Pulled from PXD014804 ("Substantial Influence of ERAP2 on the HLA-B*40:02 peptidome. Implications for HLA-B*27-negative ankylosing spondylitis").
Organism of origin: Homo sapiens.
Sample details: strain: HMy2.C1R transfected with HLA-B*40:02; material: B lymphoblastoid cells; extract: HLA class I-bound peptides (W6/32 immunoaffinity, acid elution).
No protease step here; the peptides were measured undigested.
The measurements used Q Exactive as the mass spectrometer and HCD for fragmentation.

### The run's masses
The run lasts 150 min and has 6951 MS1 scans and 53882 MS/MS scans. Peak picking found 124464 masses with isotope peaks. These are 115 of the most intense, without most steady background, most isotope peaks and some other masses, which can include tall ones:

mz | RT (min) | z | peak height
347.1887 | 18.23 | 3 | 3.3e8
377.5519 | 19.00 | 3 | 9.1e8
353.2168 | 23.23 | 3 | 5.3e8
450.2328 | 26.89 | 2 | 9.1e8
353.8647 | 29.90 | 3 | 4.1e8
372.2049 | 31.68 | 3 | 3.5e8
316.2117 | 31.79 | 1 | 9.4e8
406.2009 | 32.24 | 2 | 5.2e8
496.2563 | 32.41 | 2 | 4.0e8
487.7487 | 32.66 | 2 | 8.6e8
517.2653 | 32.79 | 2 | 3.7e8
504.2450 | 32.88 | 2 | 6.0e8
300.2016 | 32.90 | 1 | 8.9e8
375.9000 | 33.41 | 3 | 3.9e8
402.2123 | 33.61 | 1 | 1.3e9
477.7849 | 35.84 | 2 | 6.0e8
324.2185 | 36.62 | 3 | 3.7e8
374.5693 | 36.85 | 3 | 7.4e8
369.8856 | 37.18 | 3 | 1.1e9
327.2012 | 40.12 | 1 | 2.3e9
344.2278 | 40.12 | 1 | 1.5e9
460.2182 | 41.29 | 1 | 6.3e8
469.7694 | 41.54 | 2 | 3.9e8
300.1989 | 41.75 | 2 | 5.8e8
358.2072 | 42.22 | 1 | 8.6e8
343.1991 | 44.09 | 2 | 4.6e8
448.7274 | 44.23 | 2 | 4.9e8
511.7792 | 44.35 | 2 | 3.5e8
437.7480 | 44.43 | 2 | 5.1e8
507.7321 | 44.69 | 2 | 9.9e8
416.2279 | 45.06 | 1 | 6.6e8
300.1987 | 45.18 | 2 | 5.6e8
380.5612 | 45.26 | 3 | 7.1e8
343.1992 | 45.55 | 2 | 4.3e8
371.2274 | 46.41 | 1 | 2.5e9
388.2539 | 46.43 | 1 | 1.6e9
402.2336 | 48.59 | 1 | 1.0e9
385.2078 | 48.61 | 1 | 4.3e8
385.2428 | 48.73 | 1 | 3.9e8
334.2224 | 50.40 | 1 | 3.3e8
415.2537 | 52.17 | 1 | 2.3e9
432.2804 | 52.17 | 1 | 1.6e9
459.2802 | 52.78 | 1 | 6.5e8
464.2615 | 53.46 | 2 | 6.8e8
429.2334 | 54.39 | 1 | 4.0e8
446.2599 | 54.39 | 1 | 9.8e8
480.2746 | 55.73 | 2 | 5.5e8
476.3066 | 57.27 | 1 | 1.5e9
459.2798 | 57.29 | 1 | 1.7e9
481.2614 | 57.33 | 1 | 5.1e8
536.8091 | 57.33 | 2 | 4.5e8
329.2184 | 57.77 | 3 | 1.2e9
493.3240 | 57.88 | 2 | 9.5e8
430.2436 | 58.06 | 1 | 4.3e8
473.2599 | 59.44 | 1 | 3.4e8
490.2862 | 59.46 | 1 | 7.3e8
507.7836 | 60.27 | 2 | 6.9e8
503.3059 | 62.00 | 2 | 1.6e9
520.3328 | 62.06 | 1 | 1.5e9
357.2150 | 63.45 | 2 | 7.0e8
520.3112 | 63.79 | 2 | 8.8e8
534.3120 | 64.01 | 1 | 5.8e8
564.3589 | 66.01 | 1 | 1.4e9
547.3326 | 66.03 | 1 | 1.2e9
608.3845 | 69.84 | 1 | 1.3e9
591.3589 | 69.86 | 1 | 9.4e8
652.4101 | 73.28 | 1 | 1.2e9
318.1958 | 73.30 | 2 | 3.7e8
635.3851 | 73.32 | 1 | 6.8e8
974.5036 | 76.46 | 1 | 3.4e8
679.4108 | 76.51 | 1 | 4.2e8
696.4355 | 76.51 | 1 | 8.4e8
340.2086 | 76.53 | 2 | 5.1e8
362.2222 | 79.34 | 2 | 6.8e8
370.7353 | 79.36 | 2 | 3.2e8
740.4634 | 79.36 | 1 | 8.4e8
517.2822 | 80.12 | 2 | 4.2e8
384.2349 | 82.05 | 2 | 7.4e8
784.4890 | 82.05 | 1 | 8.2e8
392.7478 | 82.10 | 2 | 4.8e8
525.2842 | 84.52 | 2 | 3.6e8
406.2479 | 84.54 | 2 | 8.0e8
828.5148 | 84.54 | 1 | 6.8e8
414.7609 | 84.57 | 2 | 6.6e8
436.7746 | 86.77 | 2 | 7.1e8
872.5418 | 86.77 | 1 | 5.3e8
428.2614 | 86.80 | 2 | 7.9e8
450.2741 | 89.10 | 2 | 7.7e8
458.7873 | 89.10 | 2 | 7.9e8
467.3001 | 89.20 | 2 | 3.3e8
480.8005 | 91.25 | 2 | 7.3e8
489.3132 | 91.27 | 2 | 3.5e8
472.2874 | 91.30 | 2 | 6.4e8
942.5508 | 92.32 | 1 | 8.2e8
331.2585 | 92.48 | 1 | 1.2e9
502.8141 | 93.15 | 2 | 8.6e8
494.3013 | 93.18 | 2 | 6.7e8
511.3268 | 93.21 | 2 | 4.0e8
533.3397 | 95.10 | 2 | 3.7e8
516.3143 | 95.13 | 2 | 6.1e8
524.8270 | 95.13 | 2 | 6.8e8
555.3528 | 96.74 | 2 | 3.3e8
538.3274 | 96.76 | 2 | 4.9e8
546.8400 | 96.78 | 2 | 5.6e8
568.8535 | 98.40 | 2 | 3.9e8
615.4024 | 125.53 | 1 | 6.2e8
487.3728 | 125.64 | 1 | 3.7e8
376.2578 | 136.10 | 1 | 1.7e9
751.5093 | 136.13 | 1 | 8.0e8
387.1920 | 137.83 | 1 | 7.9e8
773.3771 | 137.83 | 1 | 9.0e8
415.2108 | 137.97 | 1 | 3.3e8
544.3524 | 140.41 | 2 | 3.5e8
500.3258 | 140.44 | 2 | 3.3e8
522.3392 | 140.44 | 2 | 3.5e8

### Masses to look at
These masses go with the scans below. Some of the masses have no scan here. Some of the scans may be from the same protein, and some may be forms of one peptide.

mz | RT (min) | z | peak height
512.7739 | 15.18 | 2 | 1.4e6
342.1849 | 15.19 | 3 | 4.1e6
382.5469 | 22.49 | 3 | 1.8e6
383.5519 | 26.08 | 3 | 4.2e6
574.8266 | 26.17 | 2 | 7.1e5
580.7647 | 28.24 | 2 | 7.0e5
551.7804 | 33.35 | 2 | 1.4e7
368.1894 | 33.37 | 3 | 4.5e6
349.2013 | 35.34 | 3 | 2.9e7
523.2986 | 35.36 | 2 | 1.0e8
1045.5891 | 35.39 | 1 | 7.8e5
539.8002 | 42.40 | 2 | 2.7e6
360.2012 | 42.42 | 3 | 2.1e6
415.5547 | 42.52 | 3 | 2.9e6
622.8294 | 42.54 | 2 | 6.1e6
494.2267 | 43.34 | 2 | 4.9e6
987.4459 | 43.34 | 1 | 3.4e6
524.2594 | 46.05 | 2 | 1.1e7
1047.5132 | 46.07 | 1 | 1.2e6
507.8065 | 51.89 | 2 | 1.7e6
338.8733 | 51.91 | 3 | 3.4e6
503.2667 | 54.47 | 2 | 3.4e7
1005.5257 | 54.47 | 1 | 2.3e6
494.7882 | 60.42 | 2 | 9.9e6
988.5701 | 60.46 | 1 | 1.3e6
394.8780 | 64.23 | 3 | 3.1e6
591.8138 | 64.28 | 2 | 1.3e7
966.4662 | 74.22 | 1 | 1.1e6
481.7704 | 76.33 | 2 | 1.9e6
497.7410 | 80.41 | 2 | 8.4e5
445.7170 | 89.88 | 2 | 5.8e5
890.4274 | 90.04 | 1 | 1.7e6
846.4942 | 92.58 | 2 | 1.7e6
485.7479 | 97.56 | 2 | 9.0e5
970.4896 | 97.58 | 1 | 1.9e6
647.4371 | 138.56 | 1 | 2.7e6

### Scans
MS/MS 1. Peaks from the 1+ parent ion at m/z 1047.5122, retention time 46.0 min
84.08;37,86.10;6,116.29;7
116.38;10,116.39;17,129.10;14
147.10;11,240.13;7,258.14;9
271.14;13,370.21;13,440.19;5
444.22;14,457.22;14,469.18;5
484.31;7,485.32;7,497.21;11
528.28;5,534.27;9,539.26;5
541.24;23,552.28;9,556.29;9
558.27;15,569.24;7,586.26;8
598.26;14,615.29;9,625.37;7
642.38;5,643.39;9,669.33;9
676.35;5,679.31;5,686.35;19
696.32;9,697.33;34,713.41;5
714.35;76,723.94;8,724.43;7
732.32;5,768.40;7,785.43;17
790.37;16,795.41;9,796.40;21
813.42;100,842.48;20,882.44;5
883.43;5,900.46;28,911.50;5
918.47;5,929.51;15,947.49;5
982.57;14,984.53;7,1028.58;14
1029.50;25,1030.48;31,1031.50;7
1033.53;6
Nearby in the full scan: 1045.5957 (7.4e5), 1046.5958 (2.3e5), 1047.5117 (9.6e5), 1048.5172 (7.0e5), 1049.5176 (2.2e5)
Peptide: KEWNGVVSE
Chance of being right: 0.99
Peak labels:
m/z 813.42: b7
m/z 714.35: b6
m/z 84.08: Imm-K-17
m/z 697.33: b6-17
m/z 1030.48: parent-17
m/z 900.46: b8
m/z 1029.50: parent-18
m/z 541.24: b4-17
m/z 796.40: b7-17
m/z 785.43: a7
m/z 790.37: y7
m/z 558.27: b4
m/z 457.22: internal WNGV
m/z 444.22: b3
m/z 598.26: b5-17
m/z 271.14: internal NGV
m/z 370.21: internal NGVV
m/z 615.29: b5
m/z 258.14: b2
m/z 795.41: b7-18
m/z 883.43: b8-17
m/z 882.44: b8-18

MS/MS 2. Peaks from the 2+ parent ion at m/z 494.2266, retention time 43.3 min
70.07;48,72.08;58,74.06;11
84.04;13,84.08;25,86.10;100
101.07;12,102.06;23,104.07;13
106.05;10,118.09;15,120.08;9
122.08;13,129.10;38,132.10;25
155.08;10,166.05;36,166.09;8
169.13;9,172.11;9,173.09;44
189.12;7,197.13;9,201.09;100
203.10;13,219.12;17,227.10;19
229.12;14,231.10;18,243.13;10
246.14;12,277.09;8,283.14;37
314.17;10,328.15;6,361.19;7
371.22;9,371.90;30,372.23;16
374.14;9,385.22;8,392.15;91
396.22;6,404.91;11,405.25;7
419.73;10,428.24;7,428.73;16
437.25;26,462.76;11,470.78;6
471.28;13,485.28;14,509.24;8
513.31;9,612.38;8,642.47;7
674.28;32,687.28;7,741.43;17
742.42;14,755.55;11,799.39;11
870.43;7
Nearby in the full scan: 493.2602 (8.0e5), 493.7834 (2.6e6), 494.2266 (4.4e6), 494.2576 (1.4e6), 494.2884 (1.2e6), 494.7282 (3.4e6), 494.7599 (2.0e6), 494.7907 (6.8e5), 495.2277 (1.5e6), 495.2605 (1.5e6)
Peptide: AELPGQPEM(+15.99)
Chance of being right: 0.99
Peak labels:
m/z 86.10: Imm-L/I
m/z 201.09: b2
m/z 392.15: y3
m/z 70.07: Imm-P
m/z 173.09: a2
m/z 283.14: internal PGQ
m/z 166.05: y1
m/z 674.28: y6
m/z 102.06: Imm-E
m/z 231.10: y2-64
m/z 84.04: Imm-E-18
m/z 101.07: Imm-Q
m/z 314.17: b3
m/z 374.14: y3-18
m/z 509.24: internal PGQPE
m/z 277.09: y2-18
m/z 328.15: y3-64
m/z 396.22: internal LPGQ

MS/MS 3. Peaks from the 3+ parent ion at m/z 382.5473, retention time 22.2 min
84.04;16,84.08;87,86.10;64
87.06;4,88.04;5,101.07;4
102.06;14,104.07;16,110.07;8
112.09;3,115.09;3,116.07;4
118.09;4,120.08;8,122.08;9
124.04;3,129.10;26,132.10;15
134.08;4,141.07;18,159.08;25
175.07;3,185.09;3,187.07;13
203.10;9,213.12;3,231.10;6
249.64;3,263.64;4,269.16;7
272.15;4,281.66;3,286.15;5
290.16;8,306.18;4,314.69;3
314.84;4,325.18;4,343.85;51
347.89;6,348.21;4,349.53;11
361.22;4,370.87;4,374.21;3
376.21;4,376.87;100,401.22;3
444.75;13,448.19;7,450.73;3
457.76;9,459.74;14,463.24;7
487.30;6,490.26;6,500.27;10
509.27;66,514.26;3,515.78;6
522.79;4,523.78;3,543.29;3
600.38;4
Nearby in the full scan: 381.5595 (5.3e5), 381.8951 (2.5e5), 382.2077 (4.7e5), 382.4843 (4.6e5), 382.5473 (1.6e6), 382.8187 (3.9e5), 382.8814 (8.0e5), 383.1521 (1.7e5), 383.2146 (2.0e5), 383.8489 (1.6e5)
Peptide: KERELERSV
Chance of being right: 0.99
Peak labels:
m/z 376.87: parent-17^3
m/z 84.08: Imm-K-17
m/z 509.27: y8^2
m/z 86.10: Imm-L/I
m/z 84.04: Imm-E-18
m/z 102.06: Imm-E
m/z 444.75: y7^2
m/z 500.27: y8-18^2
m/z 490.26: y4
m/z 263.64: b4-17^2
m/z 361.22: y3
m/z 118.09: y1
m/z 272.15: b4^2
m/z 543.29: b4
m/z 112.09: Imm-R-17

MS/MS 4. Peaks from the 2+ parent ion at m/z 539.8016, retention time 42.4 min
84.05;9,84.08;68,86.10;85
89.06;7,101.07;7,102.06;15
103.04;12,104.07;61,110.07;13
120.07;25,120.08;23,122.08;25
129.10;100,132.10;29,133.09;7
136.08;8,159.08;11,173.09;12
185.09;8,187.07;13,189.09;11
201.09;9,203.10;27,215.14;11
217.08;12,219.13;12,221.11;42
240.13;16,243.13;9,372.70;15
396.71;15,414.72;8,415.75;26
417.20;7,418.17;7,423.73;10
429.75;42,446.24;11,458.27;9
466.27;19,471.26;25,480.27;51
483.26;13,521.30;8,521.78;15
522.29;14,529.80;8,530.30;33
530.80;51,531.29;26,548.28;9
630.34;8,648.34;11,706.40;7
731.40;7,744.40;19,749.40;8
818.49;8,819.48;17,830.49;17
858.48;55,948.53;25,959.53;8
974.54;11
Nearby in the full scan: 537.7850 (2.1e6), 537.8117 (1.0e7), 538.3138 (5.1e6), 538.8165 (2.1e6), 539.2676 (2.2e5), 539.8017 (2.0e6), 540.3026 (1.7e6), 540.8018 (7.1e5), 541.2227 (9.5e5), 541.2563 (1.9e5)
Peptide: KERFSPLTT
Chance of being right: 0.85
Peak labels:
m/z 86.10: Imm-L/I
m/z 84.08: Imm-K-17
m/z 858.48: b7
m/z 530.80: parent-18^2
m/z 480.27: b8^2
m/z 429.75: b7^2
m/z 221.11: y2
m/z 203.10: y2-18
m/z 120.07: y1
m/z 471.26: b8-18^2
m/z 120.08: Imm-F
m/z 830.49: a7
m/z 240.13: b2-18
m/z 102.06: y1-18
m/z 648.34: b5
m/z 84.05: Imm-E-18
m/z 959.53: b8
m/z 630.34: b5-18

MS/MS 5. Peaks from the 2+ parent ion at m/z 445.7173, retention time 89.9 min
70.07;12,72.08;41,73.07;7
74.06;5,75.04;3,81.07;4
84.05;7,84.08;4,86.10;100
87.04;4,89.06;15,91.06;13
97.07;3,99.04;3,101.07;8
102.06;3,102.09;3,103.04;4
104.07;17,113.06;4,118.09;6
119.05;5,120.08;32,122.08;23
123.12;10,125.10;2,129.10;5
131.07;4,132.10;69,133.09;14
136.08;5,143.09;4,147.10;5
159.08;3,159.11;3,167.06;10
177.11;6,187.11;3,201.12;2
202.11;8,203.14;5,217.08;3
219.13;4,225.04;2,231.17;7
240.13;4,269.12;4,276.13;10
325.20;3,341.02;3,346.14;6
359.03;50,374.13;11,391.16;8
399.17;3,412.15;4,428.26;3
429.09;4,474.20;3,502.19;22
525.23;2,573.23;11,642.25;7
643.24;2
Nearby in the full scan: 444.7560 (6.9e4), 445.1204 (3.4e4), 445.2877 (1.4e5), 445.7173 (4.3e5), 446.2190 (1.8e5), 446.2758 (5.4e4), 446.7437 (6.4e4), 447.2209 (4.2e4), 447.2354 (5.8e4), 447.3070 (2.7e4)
Peptide: (-17.03)-QDFQASVL
Chance of being right: 0.98
Peak labels:
m/z 86.10: Imm-L/I
m/z 132.10: y1
m/z 72.08: Imm-V
m/z 120.08: Imm-F
m/z 502.19: b4
m/z 573.23: b5
m/z 374.13: b3
m/z 276.13: internal FQ
m/z 391.16: internal DFQ
m/z 101.07: Imm-Q
m/z 84.05: a1
m/z 642.25: b6-18
m/z 231.17: y2
m/z 346.14: a3
m/z 474.20: a4
m/z 159.11: internal SV-28
m/z 187.11: internal SV
m/z 159.08: internal AS
m/z 643.24: b6-17

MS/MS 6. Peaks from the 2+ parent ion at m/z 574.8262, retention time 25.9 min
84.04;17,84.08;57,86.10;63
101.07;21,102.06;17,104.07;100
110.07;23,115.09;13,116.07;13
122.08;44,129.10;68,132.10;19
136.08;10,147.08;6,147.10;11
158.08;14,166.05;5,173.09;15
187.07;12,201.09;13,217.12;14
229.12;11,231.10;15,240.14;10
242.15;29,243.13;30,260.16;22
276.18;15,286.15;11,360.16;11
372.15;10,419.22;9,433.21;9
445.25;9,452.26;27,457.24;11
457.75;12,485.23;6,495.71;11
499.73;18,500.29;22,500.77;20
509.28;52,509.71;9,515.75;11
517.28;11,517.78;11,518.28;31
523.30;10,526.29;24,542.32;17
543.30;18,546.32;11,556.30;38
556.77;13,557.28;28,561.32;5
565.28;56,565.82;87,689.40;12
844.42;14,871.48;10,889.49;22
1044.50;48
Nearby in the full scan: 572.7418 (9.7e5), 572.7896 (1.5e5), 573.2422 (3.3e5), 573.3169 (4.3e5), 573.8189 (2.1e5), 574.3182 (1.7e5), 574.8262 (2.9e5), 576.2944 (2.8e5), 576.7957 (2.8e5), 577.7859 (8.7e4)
Peptide: REFKKAEQL
Chance of being right: 0.99
Peak labels:
m/z 565.82: parent-18^2
m/z 86.10: Imm-L/I
m/z 84.08: Imm-K-17
m/z 509.28: b8^2
m/z 243.13: y2-17
m/z 242.15: y2-18
m/z 889.49: b7
m/z 260.16: y2
m/z 101.07: Imm-Q
m/z 500.77: b8-17^2
m/z 132.10: y1
m/z 543.30: b4-18
m/z 102.06: Imm-E
m/z 84.04: Imm-E-18
m/z 689.40: b5
m/z 286.15: b2
m/z 457.24: internal KAEQ
m/z 871.48: b7-18
m/z 433.21: b3
m/z 445.25: b7^2
m/z 561.32: b4

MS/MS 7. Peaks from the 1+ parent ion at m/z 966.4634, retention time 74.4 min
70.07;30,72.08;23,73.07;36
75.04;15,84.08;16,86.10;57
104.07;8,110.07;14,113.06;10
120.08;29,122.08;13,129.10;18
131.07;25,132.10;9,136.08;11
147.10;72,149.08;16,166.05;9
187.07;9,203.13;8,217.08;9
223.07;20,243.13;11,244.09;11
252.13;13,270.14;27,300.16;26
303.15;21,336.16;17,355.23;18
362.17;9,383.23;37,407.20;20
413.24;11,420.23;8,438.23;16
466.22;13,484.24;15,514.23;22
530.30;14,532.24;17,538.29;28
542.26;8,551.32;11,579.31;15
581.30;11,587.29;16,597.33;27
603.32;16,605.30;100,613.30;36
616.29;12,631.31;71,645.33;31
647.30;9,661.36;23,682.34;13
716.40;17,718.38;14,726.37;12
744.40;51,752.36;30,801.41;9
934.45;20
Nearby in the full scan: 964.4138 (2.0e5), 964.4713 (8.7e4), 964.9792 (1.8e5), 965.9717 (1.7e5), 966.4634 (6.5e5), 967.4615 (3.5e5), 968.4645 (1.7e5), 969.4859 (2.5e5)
Peptide: VDFPTAIGM(+15.99)
Chance of being right: 0.99
Peak labels:
m/z 605.30: y6
m/z 631.31: b6
m/z 86.10: Imm-L/I
m/z 744.40: b7
m/z 383.23: internal PTAI
m/z 613.30: b6-18
m/z 752.36: y7
m/z 70.07: Imm-P
m/z 120.08: Imm-F
m/z 270.14: internal PTA
m/z 72.08: Imm-V
m/z 223.07: y2
m/z 407.20: y4
m/z 716.40: a7
m/z 336.16: y3
m/z 587.29: y6-18
m/z 603.32: a6
m/z 252.13: internal PTA-18
m/z 362.17: b3
m/z 801.41: b8
m/z 166.05: y1
m/z 542.26: b5-18

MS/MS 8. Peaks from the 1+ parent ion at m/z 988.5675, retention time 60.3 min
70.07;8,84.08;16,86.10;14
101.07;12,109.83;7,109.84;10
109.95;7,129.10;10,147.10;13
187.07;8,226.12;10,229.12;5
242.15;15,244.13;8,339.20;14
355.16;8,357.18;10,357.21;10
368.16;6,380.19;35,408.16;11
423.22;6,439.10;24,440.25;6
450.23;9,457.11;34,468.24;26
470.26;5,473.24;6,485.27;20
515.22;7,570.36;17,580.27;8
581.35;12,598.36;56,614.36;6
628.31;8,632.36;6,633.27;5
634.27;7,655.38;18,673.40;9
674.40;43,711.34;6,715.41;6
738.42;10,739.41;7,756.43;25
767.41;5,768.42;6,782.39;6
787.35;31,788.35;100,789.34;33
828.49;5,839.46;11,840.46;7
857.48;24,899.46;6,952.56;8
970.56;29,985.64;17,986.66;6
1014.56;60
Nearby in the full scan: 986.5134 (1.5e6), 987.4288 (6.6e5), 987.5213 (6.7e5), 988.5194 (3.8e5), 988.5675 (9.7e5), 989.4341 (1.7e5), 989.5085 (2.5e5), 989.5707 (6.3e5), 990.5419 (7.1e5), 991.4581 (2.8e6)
Peptide: KDLQIGTTL
Chance of being right: 0.99
Peak labels:
m/z 598.36: b5
m/z 970.56: parent-18
m/z 468.24: b4-17
m/z 756.43: b7
m/z 857.48: b8
m/z 485.27: b4
m/z 655.38: b6
m/z 570.36: a5
m/z 84.08: Imm-K-17
m/z 86.10: Imm-L/I
m/z 101.07: Imm-Q
m/z 839.46: b8-18
m/z 357.21: b3
m/z 357.18: internal DLQ
m/z 244.13: b2
m/z 614.36: y6-18
m/z 632.36: y6
m/z 470.26: internal DLQI

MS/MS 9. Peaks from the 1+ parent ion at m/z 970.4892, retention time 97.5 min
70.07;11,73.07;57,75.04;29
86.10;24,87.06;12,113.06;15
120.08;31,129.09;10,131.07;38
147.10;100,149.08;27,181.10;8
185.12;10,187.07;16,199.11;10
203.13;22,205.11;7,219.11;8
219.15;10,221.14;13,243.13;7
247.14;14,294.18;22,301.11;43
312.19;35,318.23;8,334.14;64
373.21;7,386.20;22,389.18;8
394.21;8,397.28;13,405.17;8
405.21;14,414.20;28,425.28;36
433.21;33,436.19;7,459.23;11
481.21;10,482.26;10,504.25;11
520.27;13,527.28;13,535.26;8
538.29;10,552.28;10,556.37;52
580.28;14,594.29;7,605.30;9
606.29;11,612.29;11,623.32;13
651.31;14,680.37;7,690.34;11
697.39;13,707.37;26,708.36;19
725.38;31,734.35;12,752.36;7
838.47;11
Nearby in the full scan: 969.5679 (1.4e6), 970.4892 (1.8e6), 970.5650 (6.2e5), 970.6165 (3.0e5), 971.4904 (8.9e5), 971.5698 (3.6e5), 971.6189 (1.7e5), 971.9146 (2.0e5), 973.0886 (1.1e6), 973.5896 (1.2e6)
Peptide: GEFVFATSL
Chance of being right: 0.99
Peak labels:
m/z 334.14: b3
m/z 433.21: b4
m/z 120.08: Imm-F
m/z 86.10: Imm-L/I
m/z 187.07: b2
m/z 405.21: a4
m/z 580.28: b5
m/z 651.31: b6
m/z 623.32: a6
m/z 520.27: y5-18
m/z 734.35: b7-18
m/z 538.29: y5
m/z 394.21: internal FVF
m/z 752.36: b7
m/z 373.21: y4-18
Apparently also in the isolation window: GENLPTIIL [z=1] - b3 301.11, b4 414.20, y5 556.37, b6 612.29, b7 725.38, b8 838.47

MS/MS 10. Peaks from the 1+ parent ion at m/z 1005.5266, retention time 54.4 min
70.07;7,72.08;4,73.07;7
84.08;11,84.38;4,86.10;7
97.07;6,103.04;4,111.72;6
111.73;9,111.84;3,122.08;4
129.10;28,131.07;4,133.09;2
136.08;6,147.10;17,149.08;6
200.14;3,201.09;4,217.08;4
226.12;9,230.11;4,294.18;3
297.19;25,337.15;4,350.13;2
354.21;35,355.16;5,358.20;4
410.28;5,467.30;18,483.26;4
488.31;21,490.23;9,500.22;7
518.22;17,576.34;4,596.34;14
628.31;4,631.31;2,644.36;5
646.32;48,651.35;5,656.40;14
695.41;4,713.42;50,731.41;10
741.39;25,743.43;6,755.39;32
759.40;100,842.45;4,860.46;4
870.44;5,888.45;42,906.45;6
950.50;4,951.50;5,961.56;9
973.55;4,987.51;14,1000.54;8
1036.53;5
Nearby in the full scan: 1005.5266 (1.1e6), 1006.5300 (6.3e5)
Peptide: YEGPAKIEV
Chance of being right: 0.99
Peak labels:
m/z 759.40: b7
m/z 713.42: y7
m/z 646.32: b6
m/z 888.45: b8
m/z 354.21: internal GPAK
m/z 741.39: b7-18
m/z 297.19: internal PAK
m/z 488.31: y4
m/z 518.22: b5
m/z 656.40: y6
m/z 987.51: parent-18
m/z 84.08: Imm-K-17
m/z 731.41: a7
m/z 490.23: a5
m/z 226.12: internal GPA
m/z 86.10: Imm-L/I
m/z 500.22: b5-18
m/z 70.07: Imm-P
m/z 136.08: Imm-Y
m/z 410.28: internal PAKI
m/z 870.44: b8-18
m/z 355.16: internal EGPA
m/z 72.08: Imm-V
m/z 695.41: y7-18
m/z 842.45: y8
m/z 628.31: b6-18
m/z 200.14: internal AK
m/z 350.13: b3

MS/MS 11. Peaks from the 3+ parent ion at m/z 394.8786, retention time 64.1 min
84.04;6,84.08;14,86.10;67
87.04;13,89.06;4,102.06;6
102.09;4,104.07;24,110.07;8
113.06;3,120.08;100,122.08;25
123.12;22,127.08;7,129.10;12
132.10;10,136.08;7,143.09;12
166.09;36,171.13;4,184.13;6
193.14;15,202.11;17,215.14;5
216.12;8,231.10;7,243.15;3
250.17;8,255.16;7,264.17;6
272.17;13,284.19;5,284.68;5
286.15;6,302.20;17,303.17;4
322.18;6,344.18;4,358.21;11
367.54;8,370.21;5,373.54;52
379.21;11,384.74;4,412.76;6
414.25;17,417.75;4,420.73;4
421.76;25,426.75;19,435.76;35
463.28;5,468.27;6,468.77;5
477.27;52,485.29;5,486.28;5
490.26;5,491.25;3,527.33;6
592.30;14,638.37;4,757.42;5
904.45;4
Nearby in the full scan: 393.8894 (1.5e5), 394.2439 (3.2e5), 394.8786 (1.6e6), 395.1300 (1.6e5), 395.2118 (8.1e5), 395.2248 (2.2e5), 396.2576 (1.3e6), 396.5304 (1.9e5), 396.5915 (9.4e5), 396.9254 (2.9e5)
Peptide: REKLTELM(+15.99)F
Chance of being right: 0.99
Peak labels:
m/z 120.08: Imm-F
m/z 86.10: Imm-L/I
m/z 373.54: parent-64^3
m/z 166.09: y1
m/z 435.76: b7^2
m/z 426.75: b7-18^2
m/z 414.25: b3
m/z 84.08: Imm-K-17
m/z 592.30: y5-64
m/z 379.21: b6^2
m/z 255.16: b4-18^2
m/z 264.17: b4^2
m/z 102.06: Imm-E
m/z 286.15: b2
m/z 84.04: Imm-E-18
m/z 527.33: b4
m/z 370.21: b6-18^2
m/z 757.42: b6
m/z 344.18: internal LTE

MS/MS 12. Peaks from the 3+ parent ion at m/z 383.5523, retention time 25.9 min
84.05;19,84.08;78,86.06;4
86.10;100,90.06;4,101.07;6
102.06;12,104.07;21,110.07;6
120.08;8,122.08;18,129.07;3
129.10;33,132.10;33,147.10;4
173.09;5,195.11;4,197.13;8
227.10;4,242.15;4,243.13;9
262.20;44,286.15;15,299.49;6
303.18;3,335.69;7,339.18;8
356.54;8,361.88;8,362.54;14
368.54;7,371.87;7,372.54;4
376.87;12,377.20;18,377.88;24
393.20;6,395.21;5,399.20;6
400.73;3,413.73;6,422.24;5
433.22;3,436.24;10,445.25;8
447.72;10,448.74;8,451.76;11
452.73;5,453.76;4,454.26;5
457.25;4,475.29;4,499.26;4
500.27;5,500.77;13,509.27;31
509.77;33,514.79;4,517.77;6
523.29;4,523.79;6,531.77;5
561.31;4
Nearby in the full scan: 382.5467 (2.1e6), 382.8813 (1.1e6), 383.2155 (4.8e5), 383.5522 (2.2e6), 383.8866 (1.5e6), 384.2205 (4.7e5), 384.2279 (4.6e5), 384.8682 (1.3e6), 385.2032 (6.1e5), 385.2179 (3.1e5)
Same neutral mass as scan 6, at another charge and at about the same time. The peaks in common include that scan's b2, b3, b4, b7^2, b8^2 and y1.
Peptide: REFKKAEQL
Chance of being right: 0.98
Peak labels:
m/z 86.10: Imm-L/I
m/z 84.08: Imm-K-17
m/z 132.10: y1
m/z 509.77: b8^2 iso1
m/z 509.27: b8^2
m/z 377.88: parent-17^3
m/z 84.05: Imm-E-18
m/z 286.15: b2
m/z 500.77: b8-17^2
m/z 102.06: Imm-E
m/z 436.24: b7-18^2
m/z 243.13: y2-17
m/z 445.25: b7^2
m/z 120.08: Imm-F
m/z 101.07: Imm-Q
m/z 500.27: b8-18^2
m/z 561.31: b4
m/z 242.15: y2-18
m/z 433.22: b3

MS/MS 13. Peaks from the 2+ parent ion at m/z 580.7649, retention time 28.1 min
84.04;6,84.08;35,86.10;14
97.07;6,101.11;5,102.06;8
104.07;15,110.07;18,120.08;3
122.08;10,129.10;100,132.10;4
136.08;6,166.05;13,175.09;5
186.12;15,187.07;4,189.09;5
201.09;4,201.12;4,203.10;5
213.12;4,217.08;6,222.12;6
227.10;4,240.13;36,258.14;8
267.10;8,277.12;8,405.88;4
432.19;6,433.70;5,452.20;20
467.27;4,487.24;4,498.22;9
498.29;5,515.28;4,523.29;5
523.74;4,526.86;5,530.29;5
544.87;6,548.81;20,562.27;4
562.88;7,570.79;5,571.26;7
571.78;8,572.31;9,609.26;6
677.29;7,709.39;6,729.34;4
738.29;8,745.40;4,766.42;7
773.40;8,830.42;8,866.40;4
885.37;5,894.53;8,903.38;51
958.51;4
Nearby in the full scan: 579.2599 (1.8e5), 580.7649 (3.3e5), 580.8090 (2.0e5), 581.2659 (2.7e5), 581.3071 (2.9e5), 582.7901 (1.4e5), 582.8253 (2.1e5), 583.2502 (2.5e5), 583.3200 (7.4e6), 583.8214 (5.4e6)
Peptide: KEPEGTSHEF
Chance of being right: 0.99
Peak labels:
m/z 903.38: y8
m/z 240.13: b2-18
m/z 84.08: Imm-K-17
m/z 452.20: y8^2
m/z 110.07: Imm-H
m/z 498.22: b9^2
m/z 258.14: b2
m/z 102.06: Imm-E
m/z 277.12: y2-18
m/z 677.29: y6
m/z 84.04: Imm-E-18
m/z 432.19: y3
m/z 609.26: internal PEGTSH
m/z 433.70: b8^2
m/z 101.11: a1
m/z 885.37: y8-18
m/z 729.34: b7
m/z 866.40: b8
m/z 120.08: Imm-F

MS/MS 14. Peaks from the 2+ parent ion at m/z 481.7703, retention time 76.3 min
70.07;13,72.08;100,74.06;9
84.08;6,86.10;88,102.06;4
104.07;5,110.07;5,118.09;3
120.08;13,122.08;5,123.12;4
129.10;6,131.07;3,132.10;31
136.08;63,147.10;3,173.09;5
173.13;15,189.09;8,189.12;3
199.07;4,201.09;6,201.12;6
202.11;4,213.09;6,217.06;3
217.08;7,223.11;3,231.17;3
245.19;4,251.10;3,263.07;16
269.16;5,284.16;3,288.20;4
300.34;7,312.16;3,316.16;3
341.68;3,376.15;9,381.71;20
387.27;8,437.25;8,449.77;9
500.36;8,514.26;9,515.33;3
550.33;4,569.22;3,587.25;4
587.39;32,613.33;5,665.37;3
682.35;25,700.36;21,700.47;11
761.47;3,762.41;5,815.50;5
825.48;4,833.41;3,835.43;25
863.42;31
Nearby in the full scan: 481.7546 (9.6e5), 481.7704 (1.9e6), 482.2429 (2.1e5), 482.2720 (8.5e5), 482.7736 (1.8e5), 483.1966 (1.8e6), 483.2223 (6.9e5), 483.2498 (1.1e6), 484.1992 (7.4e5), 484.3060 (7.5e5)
Peptide: M(+15.99)DLSIVRL
Chance of being right: 0.99
Peak labels:
m/z 72.08: Imm-V
m/z 86.10: Imm-L/I
m/z 587.39: y5
m/z 132.10: y1
m/z 263.07: b2
m/z 173.13: internal LS-28
m/z 700.47: y6
m/z 449.77: parent-64^2
m/z 376.15: b3
m/z 387.27: y3
m/z 500.36: y4
m/z 201.12: internal LS
m/z 815.50: y7
m/z 199.07: b2-64
m/z 288.20: y2
m/z 312.16: b3-64

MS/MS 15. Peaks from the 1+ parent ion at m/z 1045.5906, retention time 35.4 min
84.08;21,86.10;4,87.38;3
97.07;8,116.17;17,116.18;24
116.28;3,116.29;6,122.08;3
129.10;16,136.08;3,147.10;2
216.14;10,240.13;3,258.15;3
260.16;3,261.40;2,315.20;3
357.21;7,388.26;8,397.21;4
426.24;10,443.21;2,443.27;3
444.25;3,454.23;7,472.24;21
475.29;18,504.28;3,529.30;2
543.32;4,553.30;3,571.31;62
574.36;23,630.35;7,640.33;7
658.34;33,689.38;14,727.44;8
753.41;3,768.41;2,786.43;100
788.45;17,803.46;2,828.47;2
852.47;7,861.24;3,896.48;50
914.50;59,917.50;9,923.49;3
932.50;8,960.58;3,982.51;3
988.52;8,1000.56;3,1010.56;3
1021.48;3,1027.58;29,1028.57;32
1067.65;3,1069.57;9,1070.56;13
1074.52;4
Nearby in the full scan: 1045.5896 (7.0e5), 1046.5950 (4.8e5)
Peptide: KEVDVSKQL
Chance of being right: 0.99
Peak labels:
m/z 786.43: b7
m/z 571.31: b5
m/z 914.50: b8
m/z 896.48: b8-18
m/z 658.34: b6
m/z 1028.57: parent-17
m/z 1027.58: parent-18
m/z 574.36: y5
m/z 472.24: b4
m/z 84.08: Imm-K-17
m/z 475.29: y4
m/z 788.45: y7
m/z 689.38: y6
m/z 216.14: internal SK
m/z 917.50: y8
m/z 388.26: y3
m/z 640.33: b6-18
m/z 454.23: b4-18
m/z 357.21: b3
m/z 630.35: a6
m/z 543.32: a5
m/z 86.10: Imm-L/I
m/z 553.30: b5-18
m/z 258.15: b2
m/z 315.20: internal VSK
m/z 260.16: y2
m/z 443.21: internal EVDV

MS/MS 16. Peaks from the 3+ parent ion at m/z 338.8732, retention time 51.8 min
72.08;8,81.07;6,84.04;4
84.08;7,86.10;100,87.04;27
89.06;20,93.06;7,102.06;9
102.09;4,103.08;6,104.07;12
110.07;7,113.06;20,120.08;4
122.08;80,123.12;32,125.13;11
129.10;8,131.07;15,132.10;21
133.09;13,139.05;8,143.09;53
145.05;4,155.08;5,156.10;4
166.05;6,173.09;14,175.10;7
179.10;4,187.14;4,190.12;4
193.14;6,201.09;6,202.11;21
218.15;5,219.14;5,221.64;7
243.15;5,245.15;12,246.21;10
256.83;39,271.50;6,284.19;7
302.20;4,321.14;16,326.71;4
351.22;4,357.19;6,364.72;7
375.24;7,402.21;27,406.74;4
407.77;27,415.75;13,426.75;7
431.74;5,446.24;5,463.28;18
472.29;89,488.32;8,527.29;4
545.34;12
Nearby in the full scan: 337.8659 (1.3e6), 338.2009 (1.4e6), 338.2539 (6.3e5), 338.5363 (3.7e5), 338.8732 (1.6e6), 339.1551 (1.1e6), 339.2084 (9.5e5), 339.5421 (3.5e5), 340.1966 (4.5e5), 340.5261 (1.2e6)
Peptide: AERLGLRSL
Chance of being right: 0.85
Other possibilities: AERLGVTRL (0.15)
More than one sequence is compatible with the scan.
Peak labels (first sequence):
m/z 86.10: Imm-L/I
m/z 472.29: y8^2
m/z 407.77: y7^2
m/z 132.10: y1
m/z 463.28: y8-18^2
m/z 173.09: a2
m/z 545.34: y5
m/z 102.06: Imm-E
m/z 488.32: y4
m/z 375.24: y3
m/z 201.09: b2
m/z 357.19: b3
m/z 219.14: y2
m/z 84.04: Imm-E-18
m/z 527.29: b5
m/z 179.10: b3^2

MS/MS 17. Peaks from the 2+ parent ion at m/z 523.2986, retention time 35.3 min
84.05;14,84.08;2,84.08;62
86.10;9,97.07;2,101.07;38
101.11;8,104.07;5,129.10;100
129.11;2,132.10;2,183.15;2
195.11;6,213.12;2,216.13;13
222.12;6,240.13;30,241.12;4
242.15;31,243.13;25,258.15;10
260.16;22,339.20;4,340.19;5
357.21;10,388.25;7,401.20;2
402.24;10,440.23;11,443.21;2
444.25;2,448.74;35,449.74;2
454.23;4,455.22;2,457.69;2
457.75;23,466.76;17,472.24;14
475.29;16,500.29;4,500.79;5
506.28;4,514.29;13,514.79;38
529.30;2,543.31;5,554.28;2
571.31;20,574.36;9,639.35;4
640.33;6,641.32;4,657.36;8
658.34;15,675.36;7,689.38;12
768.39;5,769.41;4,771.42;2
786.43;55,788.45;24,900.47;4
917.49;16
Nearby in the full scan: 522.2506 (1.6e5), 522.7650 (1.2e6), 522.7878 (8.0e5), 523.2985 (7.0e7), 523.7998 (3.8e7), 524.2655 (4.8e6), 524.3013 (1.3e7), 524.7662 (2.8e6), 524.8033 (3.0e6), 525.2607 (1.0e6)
The same neutral mass as scan 15, in a different charge state and at about the same time. The peaks in common include that scan's b7, y2, y3, y4, y5, y6, y7 and y8.
Peptide: KEVDVSKQL
Chance of being right: 0.99
Peak labels:
m/z 84.08: Imm-K-17
m/z 786.43: b7
m/z 101.07: Imm-Q
m/z 514.79: parent-17^2
m/z 448.74: b8-18^2
m/z 242.15: y2-18
m/z 240.13: b2-18
m/z 243.13: y2-17
m/z 788.45: y7
m/z 457.75: b8^2
m/z 260.16: y2
m/z 571.31: b5
m/z 917.49: y8
m/z 475.29: y4
m/z 658.34: b6
m/z 472.24: b4
m/z 84.05: Imm-E-18
m/z 514.29: parent-18^2
m/z 216.13: internal SK
m/z 689.38: y6
m/z 357.21: b3
m/z 258.15: b2
m/z 574.36: y5
m/z 86.10: Imm-L/I
m/z 101.11: a1
m/z 388.25: y3
m/z 640.33: b6-18
m/z 543.31: a5
m/z 340.19: b3-17
m/z 241.12: b2-17
m/z 900.47: y8-17
m/z 454.23: b4-18
m/z 769.41: b7-17
m/z 641.32: b6-17
m/z 339.20: b3-18
m/z 132.10: y1
m/z 554.28: b5-17
m/z 401.20: internal VDVS
m/z 771.42: y7-17
m/z 455.22: b4-17
m/z 443.21: internal EVDV

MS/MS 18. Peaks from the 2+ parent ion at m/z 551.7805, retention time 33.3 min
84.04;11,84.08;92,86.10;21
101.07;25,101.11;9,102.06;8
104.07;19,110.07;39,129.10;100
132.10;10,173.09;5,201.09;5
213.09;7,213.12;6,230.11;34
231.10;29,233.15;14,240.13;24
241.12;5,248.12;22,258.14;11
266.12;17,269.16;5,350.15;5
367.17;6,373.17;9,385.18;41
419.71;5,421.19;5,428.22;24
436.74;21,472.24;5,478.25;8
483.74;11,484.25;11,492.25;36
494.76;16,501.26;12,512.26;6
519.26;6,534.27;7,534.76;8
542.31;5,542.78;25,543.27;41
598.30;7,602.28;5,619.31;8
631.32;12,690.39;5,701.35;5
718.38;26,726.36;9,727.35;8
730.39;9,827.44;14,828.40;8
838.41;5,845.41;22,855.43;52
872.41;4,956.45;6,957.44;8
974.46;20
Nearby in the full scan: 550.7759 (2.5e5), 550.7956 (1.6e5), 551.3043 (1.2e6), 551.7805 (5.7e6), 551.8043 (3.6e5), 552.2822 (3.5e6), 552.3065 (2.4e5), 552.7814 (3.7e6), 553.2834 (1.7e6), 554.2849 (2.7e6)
Peptide: KEDVFVHQT
Chance of being right: 0.99
Peak labels:
m/z 84.08: Imm-K-17
m/z 855.43: b7
m/z 543.27: parent-17^2
m/z 385.18: y3
m/z 110.07: Imm-H
m/z 492.25: b8^2
m/z 230.11: y2-18
m/z 231.10: y2-17
m/z 718.38: b6
m/z 101.07: Imm-Q
m/z 428.22: b7^2
m/z 240.13: b2-18
m/z 248.12: y2
m/z 845.41: y7
m/z 974.46: y8
m/z 266.12: internal HQ
m/z 827.44: a7
m/z 631.32: y5
m/z 84.04: Imm-E-18
m/z 258.14: b2
m/z 484.25: y4
m/z 483.74: b8-17^2
m/z 373.17: b3
m/z 730.39: y6
m/z 101.11: a1
m/z 957.44: y8-17
m/z 619.31: b5
m/z 102.06: y1-18
m/z 367.17: y3-18
m/z 956.45: y8-18
m/z 512.26: internal FVHQ
m/z 690.39: a6
m/z 241.12: b2-17
m/z 701.35: b6-17
m/z 472.24: b4
m/z 838.41: b7-17
m/z 602.28: b5-17
m/z 419.71: b7-17^2

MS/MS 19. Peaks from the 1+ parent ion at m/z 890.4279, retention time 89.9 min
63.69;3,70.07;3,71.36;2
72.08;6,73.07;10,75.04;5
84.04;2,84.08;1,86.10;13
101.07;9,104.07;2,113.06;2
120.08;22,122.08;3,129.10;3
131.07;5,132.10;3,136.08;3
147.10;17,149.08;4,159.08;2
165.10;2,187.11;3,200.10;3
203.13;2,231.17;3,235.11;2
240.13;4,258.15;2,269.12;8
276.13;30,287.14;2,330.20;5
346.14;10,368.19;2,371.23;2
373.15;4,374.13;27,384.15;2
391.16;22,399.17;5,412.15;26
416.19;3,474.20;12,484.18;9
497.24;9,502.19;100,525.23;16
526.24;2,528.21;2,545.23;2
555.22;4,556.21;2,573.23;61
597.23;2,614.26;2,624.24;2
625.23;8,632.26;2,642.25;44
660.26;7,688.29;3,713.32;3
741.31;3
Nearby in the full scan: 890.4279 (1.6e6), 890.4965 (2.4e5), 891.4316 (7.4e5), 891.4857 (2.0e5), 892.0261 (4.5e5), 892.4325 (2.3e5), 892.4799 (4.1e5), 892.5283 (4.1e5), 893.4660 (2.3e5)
Same neutral mass as scan 5, in a different charge state and at about the same time. The peaks in common include that scan's b3, b4, b5, y1 and y2.
Peptide: (-17.03)-QDFQASVL
Chance of being right: 0.99
Peak labels:
m/z 502.19: b4
m/z 573.23: b5
m/z 642.25: b6-18
m/z 276.13: internal FQ
m/z 374.13: b3
m/z 120.08: Imm-F
m/z 391.16: internal DFQ
m/z 86.10: Imm-L/I
m/z 474.20: a4
m/z 346.14: a3
m/z 101.07: Imm-Q
m/z 484.18: b4-18
m/z 269.12: internal QAS-18
m/z 660.26: b6
m/z 72.08: Imm-V
m/z 240.13: internal ASV-18
m/z 555.22: b5-18
m/z 741.31: b7-18
m/z 200.10: internal QA
m/z 231.17: y2
m/z 187.11: internal SV
m/z 132.10: y1
m/z 556.21: b5-17
m/z 84.04: a1
m/z 371.23: y4-18
m/z 632.26: a6
m/z 287.14: internal QAS
m/z 159.08: internal AS
m/z 258.15: internal ASV
m/z 545.23: a5

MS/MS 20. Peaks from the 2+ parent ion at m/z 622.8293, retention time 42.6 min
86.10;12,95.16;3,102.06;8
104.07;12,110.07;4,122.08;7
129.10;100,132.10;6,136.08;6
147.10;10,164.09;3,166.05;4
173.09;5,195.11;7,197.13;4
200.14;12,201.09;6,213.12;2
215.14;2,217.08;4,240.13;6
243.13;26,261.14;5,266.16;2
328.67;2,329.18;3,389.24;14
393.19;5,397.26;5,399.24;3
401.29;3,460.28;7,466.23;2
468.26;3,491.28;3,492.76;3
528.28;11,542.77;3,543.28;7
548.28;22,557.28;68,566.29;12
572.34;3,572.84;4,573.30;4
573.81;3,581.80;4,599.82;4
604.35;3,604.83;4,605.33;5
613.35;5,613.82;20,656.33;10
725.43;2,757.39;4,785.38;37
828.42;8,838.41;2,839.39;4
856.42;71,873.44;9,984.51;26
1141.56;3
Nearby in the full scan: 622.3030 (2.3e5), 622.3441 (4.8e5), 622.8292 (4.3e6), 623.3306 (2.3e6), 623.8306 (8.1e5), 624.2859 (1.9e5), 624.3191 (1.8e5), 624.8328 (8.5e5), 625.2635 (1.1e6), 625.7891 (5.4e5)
Peptide: RELEQEAKEL
Chance of being right: 0.99
Peak labels:
m/z 856.42: b7
m/z 557.28: b9^2
m/z 785.38: b6
m/z 984.51: b8
m/z 243.13: y2-18
m/z 548.28: b9-18^2
m/z 613.82: parent-18^2
m/z 389.24: y3
m/z 200.14: internal AK
m/z 86.10: Imm-L/I
m/z 528.28: b4
m/z 656.33: b5
m/z 102.06: Imm-E
m/z 828.42: y7-18
m/z 460.28: y4
m/z 132.10: y1
m/z 201.09: internal EA
m/z 173.09: internal EA-28
m/z 261.14: y2
m/z 393.19: b6^2
m/z 757.39: a6
m/z 839.39: b7-17
m/z 492.76: b8^2
m/z 399.24: b3
m/z 329.18: internal EAK
m/z 838.41: b7-18
m/z 328.67: b5^2

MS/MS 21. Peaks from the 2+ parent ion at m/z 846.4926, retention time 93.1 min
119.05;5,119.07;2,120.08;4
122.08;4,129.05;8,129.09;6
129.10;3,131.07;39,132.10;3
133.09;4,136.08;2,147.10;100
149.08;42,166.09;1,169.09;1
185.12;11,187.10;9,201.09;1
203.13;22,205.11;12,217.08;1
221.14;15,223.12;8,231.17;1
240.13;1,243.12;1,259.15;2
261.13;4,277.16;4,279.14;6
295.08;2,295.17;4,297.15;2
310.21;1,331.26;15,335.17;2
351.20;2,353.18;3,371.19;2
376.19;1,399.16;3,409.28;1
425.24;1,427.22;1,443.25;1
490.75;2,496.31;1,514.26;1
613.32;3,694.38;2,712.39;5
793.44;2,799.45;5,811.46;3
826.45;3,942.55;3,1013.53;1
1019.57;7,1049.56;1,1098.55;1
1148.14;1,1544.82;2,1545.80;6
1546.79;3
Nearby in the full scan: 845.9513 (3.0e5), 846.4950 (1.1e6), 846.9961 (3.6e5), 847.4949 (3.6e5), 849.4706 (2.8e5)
Peptide: unknown

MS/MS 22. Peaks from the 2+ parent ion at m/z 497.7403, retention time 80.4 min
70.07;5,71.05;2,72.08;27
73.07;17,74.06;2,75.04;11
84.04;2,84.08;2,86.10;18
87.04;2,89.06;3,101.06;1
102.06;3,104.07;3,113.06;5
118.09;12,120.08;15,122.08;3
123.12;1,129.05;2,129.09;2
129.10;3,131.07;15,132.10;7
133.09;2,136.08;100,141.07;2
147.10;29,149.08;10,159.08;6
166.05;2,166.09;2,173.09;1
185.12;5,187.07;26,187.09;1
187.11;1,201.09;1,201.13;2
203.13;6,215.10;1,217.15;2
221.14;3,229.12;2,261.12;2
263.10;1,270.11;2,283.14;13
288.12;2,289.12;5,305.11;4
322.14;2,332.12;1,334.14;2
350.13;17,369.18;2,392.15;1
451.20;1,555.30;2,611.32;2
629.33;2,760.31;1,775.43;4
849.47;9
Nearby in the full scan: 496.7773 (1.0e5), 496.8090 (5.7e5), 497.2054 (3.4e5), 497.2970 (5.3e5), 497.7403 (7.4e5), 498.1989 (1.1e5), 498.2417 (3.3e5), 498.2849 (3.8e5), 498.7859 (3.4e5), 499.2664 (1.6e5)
Peptide: GETVEFDVV
Chance of being right: 0.45
Peak labels:
m/z 72.08: Imm-V
m/z 187.07: b2
m/z 120.08: Imm-F
m/z 118.09: y1
m/z 159.08: a2
m/z 102.06: Imm-E
m/z 369.18: b4-18
m/z 84.04: Imm-E-18
m/z 288.12: b3
m/z 217.15: y2
m/z 270.11: b3-18
m/z 74.06: Imm-T
m/z 392.15: internal EFD
m/z 760.31: b7-18

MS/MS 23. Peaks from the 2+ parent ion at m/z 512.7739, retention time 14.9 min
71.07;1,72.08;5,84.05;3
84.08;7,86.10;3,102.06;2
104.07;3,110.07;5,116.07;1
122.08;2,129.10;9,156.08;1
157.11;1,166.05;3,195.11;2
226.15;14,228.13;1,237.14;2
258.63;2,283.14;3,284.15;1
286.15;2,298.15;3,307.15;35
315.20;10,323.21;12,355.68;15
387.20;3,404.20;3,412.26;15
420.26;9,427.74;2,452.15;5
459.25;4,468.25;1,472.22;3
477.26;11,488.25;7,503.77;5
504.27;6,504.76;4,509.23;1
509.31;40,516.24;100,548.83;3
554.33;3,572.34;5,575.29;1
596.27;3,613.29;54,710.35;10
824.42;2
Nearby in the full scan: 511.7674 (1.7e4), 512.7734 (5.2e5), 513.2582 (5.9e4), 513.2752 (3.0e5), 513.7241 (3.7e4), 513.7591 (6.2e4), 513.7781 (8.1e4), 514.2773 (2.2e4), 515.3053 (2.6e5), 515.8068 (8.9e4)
Peptide: RETEPPPKA
Chance of being right: 0.99
Peak labels:
m/z 516.24: b4
m/z 613.29: b5
m/z 509.31: y5
m/z 307.15: b5^2
m/z 355.68: b6^2
m/z 412.26: y4
m/z 226.15: internal PK
m/z 323.21: internal PPK
m/z 315.20: y3
m/z 710.35: b6
m/z 420.26: internal PPPK
m/z 488.25: a4
m/z 84.08: Imm-K-17
m/z 503.77: parent-18^2
m/z 459.25: b8-18^2
m/z 404.20: b7^2
m/z 298.15: b5-18^2
m/z 387.20: b3
m/z 84.05: Imm-E-18
m/z 596.27: b5-17
m/z 258.63: b4^2
m/z 195.11: internal PP
m/z 286.15: b2
m/z 102.06: Imm-E
m/z 468.25: b8^2

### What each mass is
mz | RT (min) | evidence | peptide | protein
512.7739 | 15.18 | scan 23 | RETEPPPKA | LIG1
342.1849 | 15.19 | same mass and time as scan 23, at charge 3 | RETEPPPKA | LIG1
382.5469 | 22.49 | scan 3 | KERELERSV | ATN1
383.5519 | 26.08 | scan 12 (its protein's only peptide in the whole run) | REFKKAEQL | APPBP2 (rests on one peptide)
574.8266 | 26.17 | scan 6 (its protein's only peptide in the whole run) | REFKKAEQL | APPBP2 (rests on one peptide)
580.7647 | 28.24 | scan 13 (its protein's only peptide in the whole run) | KEPEGTSHEF | MTF2 (rests on one peptide)
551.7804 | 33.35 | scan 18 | KEDVFVHQT | YBX3 (or a close relative)
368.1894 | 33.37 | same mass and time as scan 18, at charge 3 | KEDVFVHQT | YBX3 (or a close relative)
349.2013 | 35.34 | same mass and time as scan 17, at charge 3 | KEVDVSKQL | KNSTRN
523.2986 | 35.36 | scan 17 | KEVDVSKQL | KNSTRN
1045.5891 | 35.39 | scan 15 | KEVDVSKQL | KNSTRN
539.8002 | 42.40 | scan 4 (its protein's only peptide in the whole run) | KERFSPLTT | ATP5PO (rests on one peptide)
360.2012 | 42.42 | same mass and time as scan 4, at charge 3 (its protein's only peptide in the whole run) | KERFSPLTT | ATP5PO (rests on one peptide)
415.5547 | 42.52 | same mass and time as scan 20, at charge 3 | RELEQEAKEL | NFKB2
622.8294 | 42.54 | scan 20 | RELEQEAKEL | NFKB2
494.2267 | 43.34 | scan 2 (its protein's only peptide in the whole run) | AELPGQPEM(+15.99) | RREB1 (rests on one peptide)
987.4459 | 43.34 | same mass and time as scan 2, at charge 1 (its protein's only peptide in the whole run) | AELPGQPEM(+15.99) | RREB1 (rests on one peptide)
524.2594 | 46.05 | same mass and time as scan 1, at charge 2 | KEWNGVVSE | LIG1
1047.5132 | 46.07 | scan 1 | KEWNGVVSE | LIG1
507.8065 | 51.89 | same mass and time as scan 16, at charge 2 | AERLGLRSL | NFKB2
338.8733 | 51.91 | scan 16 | AERLGLRSL | NFKB2
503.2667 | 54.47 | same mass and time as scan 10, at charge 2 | YEGPAKIEV | NFKB2
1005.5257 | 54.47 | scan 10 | YEGPAKIEV | NFKB2
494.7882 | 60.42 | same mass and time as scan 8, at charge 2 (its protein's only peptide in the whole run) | KDLQIGTTL | USP8 (rests on one peptide)
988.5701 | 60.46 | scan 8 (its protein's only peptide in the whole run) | KDLQIGTTL | USP8 (rests on one peptide)
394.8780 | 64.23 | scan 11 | REKLTELM(+15.99)F | ACTL6A (or a close relative)
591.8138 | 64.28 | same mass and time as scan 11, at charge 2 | REKLTELM(+15.99)F | ACTL6A (or a close relative)
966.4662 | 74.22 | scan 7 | VDFPTAIGM(+15.99) | ACTL6A
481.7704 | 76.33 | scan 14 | M(+15.99)DLSIVRL | NFKB2
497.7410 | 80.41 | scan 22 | GETVEFDVV (only a guess) | YBX3 (or a close relative), if the peptide is right
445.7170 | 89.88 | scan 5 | (-17.03)-QDFQASVL | ACTL6A (or a close relative)
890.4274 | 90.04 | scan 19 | (-17.03)-QDFQASVL | ACTL6A (or a close relative)
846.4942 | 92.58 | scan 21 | unlabelled | -
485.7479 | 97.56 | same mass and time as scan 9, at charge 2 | GEFVFATSL | LIG1
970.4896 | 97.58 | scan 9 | GEFVFATSL | LIG1
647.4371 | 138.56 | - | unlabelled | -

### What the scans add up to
- Scans 1, 9 and 23: 3 peptides of DNA ligase 1 (LIG1, P18858). These scans cover residues 29-37, 40-48 and 691-699 of its 919 residues.
- Scans 5, 7, 11 and 19: 3 peptides of Actin-like protein 6A (ACTL6A, O96019). These scans cover residues 35-43, 133-141 and 260-267 of its 429 residues. 2 of the peptides could also come from a close relative.
- Scans 10, 14, 16 and 20: 4 peptides of Nuclear factor NF-kappa-B p100 subunit (NFKB2, Q00653). These scans cover residues 85-93, 172-181, 185-192 and 795-803 of its 900 residues.